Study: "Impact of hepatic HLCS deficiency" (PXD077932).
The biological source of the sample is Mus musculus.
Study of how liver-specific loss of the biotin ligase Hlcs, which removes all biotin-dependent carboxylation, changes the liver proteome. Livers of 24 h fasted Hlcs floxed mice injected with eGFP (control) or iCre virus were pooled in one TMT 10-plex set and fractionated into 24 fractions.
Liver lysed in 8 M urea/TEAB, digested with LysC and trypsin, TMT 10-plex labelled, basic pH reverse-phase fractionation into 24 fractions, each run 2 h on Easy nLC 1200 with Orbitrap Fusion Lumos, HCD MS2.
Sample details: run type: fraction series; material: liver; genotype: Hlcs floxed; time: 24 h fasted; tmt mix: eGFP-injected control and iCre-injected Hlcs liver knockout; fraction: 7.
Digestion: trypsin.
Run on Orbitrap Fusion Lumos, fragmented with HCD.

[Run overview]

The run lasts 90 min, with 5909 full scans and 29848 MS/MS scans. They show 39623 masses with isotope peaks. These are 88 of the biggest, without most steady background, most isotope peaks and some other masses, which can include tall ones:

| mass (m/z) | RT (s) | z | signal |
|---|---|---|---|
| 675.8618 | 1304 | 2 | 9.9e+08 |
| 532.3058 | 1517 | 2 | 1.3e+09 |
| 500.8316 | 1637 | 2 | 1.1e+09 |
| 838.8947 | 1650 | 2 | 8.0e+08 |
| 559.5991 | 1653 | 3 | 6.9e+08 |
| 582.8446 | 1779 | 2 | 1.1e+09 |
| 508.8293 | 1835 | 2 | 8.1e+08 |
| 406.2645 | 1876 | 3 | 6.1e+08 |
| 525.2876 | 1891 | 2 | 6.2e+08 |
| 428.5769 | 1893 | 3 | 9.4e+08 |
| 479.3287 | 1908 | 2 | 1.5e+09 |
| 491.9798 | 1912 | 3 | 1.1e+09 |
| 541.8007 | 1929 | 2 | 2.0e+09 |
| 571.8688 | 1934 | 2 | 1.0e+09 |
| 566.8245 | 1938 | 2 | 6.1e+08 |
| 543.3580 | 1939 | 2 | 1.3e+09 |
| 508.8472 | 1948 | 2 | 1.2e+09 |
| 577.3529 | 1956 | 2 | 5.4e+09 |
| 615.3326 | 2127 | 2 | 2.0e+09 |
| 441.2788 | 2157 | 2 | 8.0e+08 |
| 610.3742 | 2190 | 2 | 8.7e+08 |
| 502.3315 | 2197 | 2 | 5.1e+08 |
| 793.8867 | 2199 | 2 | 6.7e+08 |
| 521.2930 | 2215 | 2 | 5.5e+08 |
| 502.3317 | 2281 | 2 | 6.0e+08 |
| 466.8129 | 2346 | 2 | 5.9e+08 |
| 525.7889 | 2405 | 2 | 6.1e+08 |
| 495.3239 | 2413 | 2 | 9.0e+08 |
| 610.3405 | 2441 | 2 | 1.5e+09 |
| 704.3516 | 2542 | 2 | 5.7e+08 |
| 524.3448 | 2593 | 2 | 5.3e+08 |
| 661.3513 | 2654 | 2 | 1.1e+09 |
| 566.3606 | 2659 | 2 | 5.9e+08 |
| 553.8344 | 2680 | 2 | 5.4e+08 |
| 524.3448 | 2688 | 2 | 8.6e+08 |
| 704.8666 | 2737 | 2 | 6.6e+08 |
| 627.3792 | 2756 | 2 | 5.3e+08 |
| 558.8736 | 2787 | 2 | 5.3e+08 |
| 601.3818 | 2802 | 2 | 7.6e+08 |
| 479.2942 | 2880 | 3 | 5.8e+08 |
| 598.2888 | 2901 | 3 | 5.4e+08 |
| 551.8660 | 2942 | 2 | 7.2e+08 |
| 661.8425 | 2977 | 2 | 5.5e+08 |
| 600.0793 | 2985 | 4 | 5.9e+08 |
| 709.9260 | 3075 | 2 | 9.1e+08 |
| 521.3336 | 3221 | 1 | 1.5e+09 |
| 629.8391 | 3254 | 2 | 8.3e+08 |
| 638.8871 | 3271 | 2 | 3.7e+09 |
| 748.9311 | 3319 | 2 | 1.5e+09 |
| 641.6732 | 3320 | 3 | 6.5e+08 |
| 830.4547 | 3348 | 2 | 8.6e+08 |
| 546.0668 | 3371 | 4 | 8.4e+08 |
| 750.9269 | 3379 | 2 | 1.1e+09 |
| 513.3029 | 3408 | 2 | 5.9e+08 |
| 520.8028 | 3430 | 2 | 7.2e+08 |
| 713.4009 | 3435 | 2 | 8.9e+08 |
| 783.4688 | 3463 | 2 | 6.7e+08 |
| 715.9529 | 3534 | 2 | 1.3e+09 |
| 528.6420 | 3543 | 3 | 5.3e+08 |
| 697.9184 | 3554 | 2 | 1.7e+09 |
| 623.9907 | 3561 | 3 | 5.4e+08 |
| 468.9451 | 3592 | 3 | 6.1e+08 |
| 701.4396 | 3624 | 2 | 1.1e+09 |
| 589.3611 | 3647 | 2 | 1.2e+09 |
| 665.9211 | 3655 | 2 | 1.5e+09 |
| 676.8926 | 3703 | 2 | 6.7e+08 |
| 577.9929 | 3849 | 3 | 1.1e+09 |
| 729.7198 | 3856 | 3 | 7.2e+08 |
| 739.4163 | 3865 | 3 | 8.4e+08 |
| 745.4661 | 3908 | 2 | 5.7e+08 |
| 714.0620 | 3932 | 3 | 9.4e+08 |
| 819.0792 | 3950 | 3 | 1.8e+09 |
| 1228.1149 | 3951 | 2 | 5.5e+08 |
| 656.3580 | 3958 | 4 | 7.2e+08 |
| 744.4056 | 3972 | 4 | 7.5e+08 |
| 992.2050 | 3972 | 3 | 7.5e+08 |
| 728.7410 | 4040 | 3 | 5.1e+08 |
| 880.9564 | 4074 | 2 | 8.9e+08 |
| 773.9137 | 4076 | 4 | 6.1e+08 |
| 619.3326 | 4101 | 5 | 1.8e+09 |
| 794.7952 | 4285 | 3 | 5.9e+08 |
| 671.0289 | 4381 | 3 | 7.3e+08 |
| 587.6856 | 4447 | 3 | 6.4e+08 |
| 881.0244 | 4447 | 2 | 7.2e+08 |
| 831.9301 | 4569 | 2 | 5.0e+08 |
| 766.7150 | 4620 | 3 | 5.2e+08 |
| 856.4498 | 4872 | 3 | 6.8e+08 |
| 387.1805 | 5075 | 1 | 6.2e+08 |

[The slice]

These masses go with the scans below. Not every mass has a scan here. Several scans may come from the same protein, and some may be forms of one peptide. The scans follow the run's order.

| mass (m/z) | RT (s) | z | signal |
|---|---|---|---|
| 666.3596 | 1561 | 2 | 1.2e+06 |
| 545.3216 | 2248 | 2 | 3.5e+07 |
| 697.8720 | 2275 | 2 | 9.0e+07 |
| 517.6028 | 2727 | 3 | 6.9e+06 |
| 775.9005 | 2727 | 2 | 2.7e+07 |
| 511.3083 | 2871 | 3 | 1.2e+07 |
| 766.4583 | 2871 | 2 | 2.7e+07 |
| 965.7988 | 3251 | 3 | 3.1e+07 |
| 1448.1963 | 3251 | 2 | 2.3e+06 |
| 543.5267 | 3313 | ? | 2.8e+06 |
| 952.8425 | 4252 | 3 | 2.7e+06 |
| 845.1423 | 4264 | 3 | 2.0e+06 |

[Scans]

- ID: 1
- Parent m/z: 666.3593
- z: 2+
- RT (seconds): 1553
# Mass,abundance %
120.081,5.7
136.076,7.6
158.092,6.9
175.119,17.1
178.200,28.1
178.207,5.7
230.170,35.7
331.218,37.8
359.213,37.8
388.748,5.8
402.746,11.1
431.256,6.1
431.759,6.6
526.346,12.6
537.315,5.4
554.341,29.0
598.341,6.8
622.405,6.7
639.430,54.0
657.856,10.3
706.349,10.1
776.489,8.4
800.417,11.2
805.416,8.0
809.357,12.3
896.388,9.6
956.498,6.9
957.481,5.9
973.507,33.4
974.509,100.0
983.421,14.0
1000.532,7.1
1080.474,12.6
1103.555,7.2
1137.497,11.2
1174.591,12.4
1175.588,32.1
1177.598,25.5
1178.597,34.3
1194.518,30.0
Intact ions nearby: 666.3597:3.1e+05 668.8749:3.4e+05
Interpretation: [TMT6plex]-EPAAGGSLSGTR - 90%
Protein: TBC1 domain family member 10A (Tbc1d10a, P58802)
Matched peaks: 175.119 [y1], 805.416 [y9], 973.507 [y11], 359.213 [b1], 598.341 [b4], 158.092 [y1-NH3], 331.218 [a1], 230.170 [cleaved tag]

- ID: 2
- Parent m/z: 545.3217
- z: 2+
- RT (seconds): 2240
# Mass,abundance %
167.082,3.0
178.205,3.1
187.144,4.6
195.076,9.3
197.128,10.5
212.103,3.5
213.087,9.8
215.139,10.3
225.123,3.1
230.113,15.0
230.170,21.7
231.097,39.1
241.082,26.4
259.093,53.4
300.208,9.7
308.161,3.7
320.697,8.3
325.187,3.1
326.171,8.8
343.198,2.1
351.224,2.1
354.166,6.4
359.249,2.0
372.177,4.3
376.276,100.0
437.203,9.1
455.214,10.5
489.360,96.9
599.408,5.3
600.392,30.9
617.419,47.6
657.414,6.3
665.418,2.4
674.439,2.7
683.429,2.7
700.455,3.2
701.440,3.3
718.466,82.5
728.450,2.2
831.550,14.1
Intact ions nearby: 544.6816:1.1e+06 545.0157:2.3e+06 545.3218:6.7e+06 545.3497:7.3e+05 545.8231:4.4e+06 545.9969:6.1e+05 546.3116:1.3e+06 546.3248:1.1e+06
Interpretation: EEITQLK[TMT6plex] - 99%
Protein: Ribosome-binding protein 1 (Rrbp1, Q99PL5)
Matched peaks: 376.276 [y1], 489.360 [y2], 617.419 [y3], 718.466 [y4], 831.550 [y5], 259.093 [b2], 372.177 [b3], 359.249 [y1-NH3], 599.408 [y3-H2O], 600.392 [y3-NH3], 700.455 [y4-H2O], 701.440 [y4-NH3], 351.224 [y4-NH3^2+], 241.082 [b2-H2O], 354.166 [b3-H2O], 455.214 [b4-H2O], 231.097 [a2], 187.144 [internal IT-CO], 197.128 [internal IT-H2O], 212.103 [internal TQ-H2O], 215.139 [internal IT], 230.113 [internal TQ], 325.187 [internal ITQ-H2O], 343.198 [internal ITQ], 230.170 [cleaved tag]

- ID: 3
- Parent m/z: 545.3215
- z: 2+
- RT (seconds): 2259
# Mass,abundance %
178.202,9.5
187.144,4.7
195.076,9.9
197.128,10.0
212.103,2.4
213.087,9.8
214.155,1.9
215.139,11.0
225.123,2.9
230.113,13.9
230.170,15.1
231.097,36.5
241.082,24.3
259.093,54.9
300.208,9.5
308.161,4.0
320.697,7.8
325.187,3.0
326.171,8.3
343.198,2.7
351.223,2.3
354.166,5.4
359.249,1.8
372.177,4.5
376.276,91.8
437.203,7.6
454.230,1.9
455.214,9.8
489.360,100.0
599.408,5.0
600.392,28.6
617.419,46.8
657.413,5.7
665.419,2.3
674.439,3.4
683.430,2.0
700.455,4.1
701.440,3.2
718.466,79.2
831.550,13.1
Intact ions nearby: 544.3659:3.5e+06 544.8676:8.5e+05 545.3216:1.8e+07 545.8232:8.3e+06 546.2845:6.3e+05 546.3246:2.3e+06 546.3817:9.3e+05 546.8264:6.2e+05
The same precursor as scan 2 and at about the same time. Recurring here: that scan's b2, b3, y1, y2, y3, y4 and y5.
Interpretation: EEITQLK[TMT6plex] - 99%
Protein: Ribosome-binding protein 1 (Rrbp1, Q99PL5)
Matched peaks: 376.276 [y1], 489.360 [y2], 617.419 [y3], 718.466 [y4], 831.550 [y5], 259.093 [b2], 372.177 [b3], 359.249 [y1-NH3], 599.408 [y3-H2O], 600.392 [y3-NH3], 700.455 [y4-H2O], 701.440 [y4-NH3], 351.223 [y4-NH3^2+], 241.082 [b2-H2O], 354.166 [b3-H2O], 455.214 [b4-H2O], 231.097 [a2], 187.144 [internal IT-CO], 197.128 [internal IT-H2O], 212.103 [internal TQ-H2O], 215.139 [internal IT], 230.113 [internal TQ], 325.187 [internal ITQ-H2O], 343.198 [internal ITQ], 230.170 [cleaved tag]

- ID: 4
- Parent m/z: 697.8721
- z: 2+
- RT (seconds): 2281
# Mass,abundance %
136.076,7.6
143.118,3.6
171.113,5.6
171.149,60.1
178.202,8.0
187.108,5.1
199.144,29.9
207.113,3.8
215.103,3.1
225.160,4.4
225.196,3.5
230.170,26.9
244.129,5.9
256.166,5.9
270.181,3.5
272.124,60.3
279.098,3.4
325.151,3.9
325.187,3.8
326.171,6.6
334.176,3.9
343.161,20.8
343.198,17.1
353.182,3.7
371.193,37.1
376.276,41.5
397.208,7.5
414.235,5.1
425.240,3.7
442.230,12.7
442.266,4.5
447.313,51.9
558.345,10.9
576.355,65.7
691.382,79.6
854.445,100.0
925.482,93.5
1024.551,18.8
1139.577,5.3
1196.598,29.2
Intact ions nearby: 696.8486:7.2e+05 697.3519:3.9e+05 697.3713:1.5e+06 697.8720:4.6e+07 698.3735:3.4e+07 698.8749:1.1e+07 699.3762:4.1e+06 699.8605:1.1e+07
Interpretation: VVGDVAYDEAK[TMT6plex] - 99%
Protein: C-1-tetrahydrofolate synthase, cytoplasmic (Mthfd1, Q922D8)
Matched peaks: 376.276 [y1], 447.313 [y2], 576.355 [y3], 691.382 [y4], 854.445 [y5], 925.482 [y6], 1024.551 [y7], 1139.577 [y8], 1196.598 [y9], 199.144 [b2], 256.166 [b3], 371.193 [b4], 558.345 [y3-H2O], 353.182 [b4-H2O], 171.149 [a2], 343.198 [a4], 143.118 [internal VA-CO], 171.113 [internal VA], 187.108 [internal DV-CO], 215.103 [internal DV], 272.124 [internal VGD], 279.098 [internal YD], 334.176 [internal VAY], 343.161 [internal GDVA], 136.076 [immonium Y], 230.170 [cleaved tag]

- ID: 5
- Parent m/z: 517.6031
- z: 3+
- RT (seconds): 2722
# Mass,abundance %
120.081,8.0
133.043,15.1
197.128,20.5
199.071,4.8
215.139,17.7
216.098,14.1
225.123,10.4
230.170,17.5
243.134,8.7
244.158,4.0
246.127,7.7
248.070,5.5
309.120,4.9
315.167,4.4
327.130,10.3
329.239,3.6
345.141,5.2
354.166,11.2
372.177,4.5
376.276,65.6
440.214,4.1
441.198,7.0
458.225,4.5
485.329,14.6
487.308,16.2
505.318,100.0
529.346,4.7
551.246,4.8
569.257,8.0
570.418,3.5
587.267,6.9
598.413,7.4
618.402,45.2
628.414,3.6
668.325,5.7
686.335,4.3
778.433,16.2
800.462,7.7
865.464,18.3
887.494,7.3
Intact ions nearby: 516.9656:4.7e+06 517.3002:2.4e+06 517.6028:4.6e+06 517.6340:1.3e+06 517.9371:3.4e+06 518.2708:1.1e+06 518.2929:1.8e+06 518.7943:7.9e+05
Interpretation: ELESQVSC[Carbamidomethyl]LEK[TMT6plex] - 99%
Protein: Ribosome-binding protein 1 (Rrbp1, Q99PL5)
Matched peaks: 376.276 [y1], 505.318 [y2], 618.402 [y3], 778.433 [y4], 865.464 [y5], 243.134 [b2], 372.177 [b3], 587.267 [b5], 686.335 [b6], 487.308 [y2-H2O], 244.158 [y2-H2O^2+], 225.123 [b2-H2O], 354.166 [b3-H2O], 441.198 [b4-H2O], 569.257 [b5-H2O], 668.325 [b6-H2O], 215.139 [a2], 216.098 [internal SQ], 248.070 [internal SC[Carbamidomethyl]], 315.167 [internal SQV], 327.130 [internal ESQ-H2O], 345.141 [internal ESQ], 458.225 [internal LESQ], 133.043 [immonium C(cam)], 230.170 [cleaved tag]

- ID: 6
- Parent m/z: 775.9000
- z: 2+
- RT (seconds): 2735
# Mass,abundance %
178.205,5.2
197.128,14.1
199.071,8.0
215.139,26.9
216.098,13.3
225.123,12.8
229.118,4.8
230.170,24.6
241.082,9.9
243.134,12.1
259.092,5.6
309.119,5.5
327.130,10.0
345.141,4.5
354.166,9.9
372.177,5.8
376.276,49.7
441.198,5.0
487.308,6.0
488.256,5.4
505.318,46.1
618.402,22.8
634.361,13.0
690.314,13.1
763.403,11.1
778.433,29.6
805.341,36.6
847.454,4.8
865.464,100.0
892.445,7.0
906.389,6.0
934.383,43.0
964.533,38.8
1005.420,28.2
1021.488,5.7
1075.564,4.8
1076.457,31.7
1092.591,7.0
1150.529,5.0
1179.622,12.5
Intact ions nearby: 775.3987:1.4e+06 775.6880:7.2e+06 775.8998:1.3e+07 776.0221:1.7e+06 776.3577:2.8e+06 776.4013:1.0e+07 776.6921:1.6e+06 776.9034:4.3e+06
The same neutral mass as scan 5, at another charge and at about the same time. Recurring here: scan 5's b2, b3, y1, y2, y3, y4 and y5.
Interpretation: ELESQVSC[Carbamidomethyl]LEK[TMT6plex] - 99%
Protein: Ribosome-binding protein 1 (Rrbp1, Q99PL5)
Matched peaks: 376.276 [y1], 505.318 [y2], 618.402 [y3], 778.433 [y4], 865.464 [y5], 964.533 [y6], 1092.591 [y7], 1179.622 [y8], 243.134 [b2], 372.177 [b3], 487.308 [y2-H2O], 847.454 [y5-H2O], 1075.564 [y7-NH3], 225.123 [b2-H2O], 354.166 [b3-H2O], 441.198 [b4-H2O], 215.139 [a2], 216.098 [internal SQ], 327.130 [internal ESQ-H2O], 345.141 [internal ESQ], 230.170 [cleaved tag]

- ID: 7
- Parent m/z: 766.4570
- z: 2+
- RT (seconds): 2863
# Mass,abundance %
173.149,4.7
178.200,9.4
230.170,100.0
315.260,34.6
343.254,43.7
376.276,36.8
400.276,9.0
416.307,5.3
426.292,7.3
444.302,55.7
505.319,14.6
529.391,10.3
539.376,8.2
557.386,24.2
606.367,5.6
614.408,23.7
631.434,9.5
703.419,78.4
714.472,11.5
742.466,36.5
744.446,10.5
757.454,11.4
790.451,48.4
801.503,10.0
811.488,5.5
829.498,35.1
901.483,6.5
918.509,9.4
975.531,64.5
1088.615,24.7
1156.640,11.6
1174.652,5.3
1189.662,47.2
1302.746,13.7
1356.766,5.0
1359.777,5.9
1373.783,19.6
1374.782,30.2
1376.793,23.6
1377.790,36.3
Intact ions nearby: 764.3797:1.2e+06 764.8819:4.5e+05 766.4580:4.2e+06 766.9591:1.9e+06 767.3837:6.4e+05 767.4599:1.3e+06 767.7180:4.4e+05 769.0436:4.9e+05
Interpretation: [TMT6plex]-ITIGQSPTEK[TMT6plex] - 99%
Protein: C-1-tetrahydrofolate synthase, cytoplasmic (Mthfd1, Q922D8)
Matched peaks: 376.276 [y1], 505.319 [y2], 606.367 [y3], 703.419 [y4], 790.451 [y5], 918.509 [y6], 975.531 [y7], 1088.615 [y8], 1189.662 [y9], 343.254 [b1], 444.302 [b2], 557.386 [b3], 614.408 [b4], 742.466 [b5], 829.498 [b6], 1156.640 [b9], 901.483 [y6-NH3], 426.292 [b2-H2O], 539.376 [b3-H2O], 811.488 [b6-H2O], 315.260 [a1], 416.307 [a2], 529.391 [a3], 714.472 [a5], 801.503 [a6], 757.454 [p-H2O^2+], 230.170 [cleaved tag]

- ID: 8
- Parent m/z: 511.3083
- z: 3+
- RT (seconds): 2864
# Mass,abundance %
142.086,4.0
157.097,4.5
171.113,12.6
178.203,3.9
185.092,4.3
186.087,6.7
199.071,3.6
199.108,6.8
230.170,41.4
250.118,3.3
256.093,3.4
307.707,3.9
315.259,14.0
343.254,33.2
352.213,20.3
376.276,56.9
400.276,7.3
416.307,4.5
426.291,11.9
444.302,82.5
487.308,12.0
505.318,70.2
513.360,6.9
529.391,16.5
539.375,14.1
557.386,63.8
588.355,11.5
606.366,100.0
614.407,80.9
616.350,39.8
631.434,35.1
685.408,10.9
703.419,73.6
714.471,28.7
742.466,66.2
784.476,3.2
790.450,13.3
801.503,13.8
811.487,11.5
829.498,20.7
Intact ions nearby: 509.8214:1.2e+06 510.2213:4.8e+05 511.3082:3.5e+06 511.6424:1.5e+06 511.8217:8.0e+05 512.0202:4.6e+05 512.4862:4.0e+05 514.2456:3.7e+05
The same neutral mass as scan 7, at another charge and at about the same time. Shared peaks include that scan's b4, b5, b6, y1, y2, y3, y4 and y5.
Interpretation: [TMT6plex]-ITIGQSPTEK[TMT6plex] - 99%
Protein: C-1-tetrahydrofolate synthase, cytoplasmic (Mthfd1, Q922D8)
Matched peaks: 376.276 [y1], 505.318 [y2], 606.366 [y3], 703.419 [y4], 352.213 [y4^2+], 790.450 [y5], 343.254 [b1], 444.302 [b2], 557.386 [b3], 614.407 [b4], 742.466 [b5], 829.498 [b6], 487.308 [y2-H2O], 588.355 [y3-H2O], 685.408 [y4-H2O], 426.291 [b2-H2O], 539.375 [b3-H2O], 811.487 [b6-H2O], 315.259 [a1], 416.307 [a2], 529.391 [a3], 714.471 [a5], 801.503 [a6], 157.097 [internal SP-CO], 171.113 [internal IG], 185.092 [internal SP], 186.087 [internal GQ], 199.108 [internal PT], 230.170 [cleaved tag]

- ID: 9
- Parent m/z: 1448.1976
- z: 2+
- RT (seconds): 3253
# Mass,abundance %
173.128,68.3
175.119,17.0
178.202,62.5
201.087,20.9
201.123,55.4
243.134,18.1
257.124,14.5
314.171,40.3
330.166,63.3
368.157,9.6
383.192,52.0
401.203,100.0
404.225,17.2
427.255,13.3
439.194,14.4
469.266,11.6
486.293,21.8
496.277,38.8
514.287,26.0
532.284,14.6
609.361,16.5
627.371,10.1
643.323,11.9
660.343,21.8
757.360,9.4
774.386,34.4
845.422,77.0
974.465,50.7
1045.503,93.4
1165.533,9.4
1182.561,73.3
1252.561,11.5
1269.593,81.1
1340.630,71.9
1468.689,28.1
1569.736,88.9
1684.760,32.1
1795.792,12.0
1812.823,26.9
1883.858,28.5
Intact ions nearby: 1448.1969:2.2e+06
Interpretation: SIEALLEAGQAQDTQASHAEANQQQTR - 99%
Protein: Ribosome-binding protein 1 (Rrbp1, Q99PL5)
Matched peaks: 175.119 [y1], 404.225 [y3], 532.284 [y4], 660.343 [y5], 774.386 [y6], 845.422 [y7], 974.465 [y8], 1045.503 [y9], 1182.561 [y10], 1269.593 [y11], 1340.630 [y12], 1468.689 [y13], 1569.736 [y14], 1684.760 [y15], 1812.823 [y16], 1883.858 [y17], 201.123 [b2], 330.166 [b3], 401.203 [b4], 514.287 [b5], 627.371 [b6], 757.360 [y6-NH3], 1165.533 [y10-NH3], 1252.561 [y11-NH3], 1795.792 [y16-NH3], 383.192 [b4-H2O], 496.277 [b5-H2O], 609.361 [b6-H2O], 173.128 [a2], 486.293 [a5], 201.087 [internal EA], 243.134 [internal IE], 257.124 [internal QQ], 314.171 [internal IEA], 427.255 [internal IEAL]

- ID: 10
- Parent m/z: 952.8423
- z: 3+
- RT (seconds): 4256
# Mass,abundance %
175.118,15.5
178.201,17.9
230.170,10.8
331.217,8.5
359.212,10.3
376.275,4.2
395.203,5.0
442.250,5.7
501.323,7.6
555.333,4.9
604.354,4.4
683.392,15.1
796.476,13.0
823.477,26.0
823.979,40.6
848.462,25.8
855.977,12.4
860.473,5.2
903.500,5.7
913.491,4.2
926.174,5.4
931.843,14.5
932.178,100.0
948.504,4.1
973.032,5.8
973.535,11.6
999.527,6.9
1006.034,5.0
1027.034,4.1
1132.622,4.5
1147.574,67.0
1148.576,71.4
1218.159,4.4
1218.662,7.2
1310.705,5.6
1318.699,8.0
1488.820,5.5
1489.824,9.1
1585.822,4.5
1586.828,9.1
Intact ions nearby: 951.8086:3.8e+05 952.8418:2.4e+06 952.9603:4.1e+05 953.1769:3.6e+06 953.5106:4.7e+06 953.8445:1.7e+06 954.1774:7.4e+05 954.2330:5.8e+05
Interpretation: [TMT6plex]-EM[Oxidation]IQLPGTRPILDPSDFLGLQDR - 90%
Protein: NADPH:adrenodoxin oxidoreductase, mitochondrial (Fdxr, Q61578)
Matched peaks: 175.118 [y1], 848.462 [y7], 1147.574 [y10], 1585.822 [y14], 359.212 [b1], 860.473 [b5], 442.250 [b2-CH4SO], 555.333 [b3-CH4SO], 683.392 [b4-CH4SO], 796.476 [b5-CH4SO], 331.217 [a1], 230.170 [cleaved tag], 1148.576 [y10 M+1]

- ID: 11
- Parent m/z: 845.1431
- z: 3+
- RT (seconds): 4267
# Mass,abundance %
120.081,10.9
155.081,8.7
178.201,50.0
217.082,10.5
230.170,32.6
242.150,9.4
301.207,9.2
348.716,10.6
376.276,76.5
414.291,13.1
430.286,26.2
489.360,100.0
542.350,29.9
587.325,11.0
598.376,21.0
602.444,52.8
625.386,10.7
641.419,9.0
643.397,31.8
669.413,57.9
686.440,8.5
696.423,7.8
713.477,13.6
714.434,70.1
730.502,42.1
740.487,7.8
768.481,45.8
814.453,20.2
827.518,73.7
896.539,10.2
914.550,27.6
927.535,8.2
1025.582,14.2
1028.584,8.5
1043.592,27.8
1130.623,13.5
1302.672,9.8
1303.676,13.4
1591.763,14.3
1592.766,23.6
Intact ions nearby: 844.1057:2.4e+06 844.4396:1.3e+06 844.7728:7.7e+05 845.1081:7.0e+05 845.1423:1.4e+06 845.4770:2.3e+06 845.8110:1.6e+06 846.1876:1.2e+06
Interpretation: [TMT6plex]-ALQTALSESGDSSDVLQILK[TMT6plex] - 99%
Protein: Tumor necrosis factor receptor type 1-associated DEATH domain protein (Tradd, Q3U0V2)
Matched peaks: 376.276 [y1], 489.360 [y2], 602.444 [y3], 730.502 [y4], 301.207 [b1], 414.291 [b2], 542.350 [b3], 643.397 [b4], 714.434 [b5], 827.518 [b6], 914.550 [b7], 1043.592 [b8], 1130.623 [b9], 1302.672 [b11], 1591.763 [b14], 713.477 [y4-NH3], 625.386 [b4-H2O], 696.423 [b5-H2O], 896.539 [b7-H2O], 1025.582 [b8-H2O], 686.440 [a5], 217.082 [internal SE], 242.150 [internal LQ], 230.170 [cleaved tag], 1303.676 [b11 M+1], 1592.766 [b14 M+1]

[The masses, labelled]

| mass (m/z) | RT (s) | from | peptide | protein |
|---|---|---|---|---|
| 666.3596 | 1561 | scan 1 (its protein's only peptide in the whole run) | [TMT6plex]-EPAAGGSLSGTR | Tbc1d10a (rests on one peptide) |
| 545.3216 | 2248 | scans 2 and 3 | EEITQLK[TMT6plex] | Rrbp1 |
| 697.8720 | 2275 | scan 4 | VVGDVAYDEAK[TMT6plex] | Mthfd1 |
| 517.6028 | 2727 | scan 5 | ELESQVSC[Carbamidomethyl]LEK[TMT6plex] | Rrbp1 |
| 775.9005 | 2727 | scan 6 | ELESQVSC[Carbamidomethyl]LEK[TMT6plex] | Rrbp1 |
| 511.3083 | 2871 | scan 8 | [TMT6plex]-ITIGQSPTEK[TMT6plex] | Mthfd1 |
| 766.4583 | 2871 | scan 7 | [TMT6plex]-ITIGQSPTEK[TMT6plex] | Mthfd1 |
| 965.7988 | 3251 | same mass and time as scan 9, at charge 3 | SIEALLEAGQAQDTQASHAEANQQQTR | Rrbp1 |
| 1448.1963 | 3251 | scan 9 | SIEALLEAGQAQDTQASHAEANQQQTR | Rrbp1 |
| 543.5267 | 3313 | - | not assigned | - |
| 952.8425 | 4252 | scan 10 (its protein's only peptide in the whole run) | [TMT6plex]-EM[Oxidation]IQLPGTRPILDPSDFLGLQDR | Fdxr (rests on one peptide) |
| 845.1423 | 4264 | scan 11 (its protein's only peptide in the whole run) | [TMT6plex]-ALQTALSESGDSSDVLQILK[TMT6plex] | Tradd (rests on one peptide) |

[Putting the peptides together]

- Scans 2, 3, 5, 6 and 9: 3 peptides of Ribosome-binding protein 1 (Rrbp1, Q99PL5). These scans cover residues 1162-1188, 1191-1201 and 1539-1545 of its 1605 residues.
- Scans 4, 7 and 8: 2 peptides of C-1-tetrahydrofolate synthase, cytoplasmic (Mthfd1, Q922D8). These scans cover residues 252-262 and 544-553 of its 935 residues.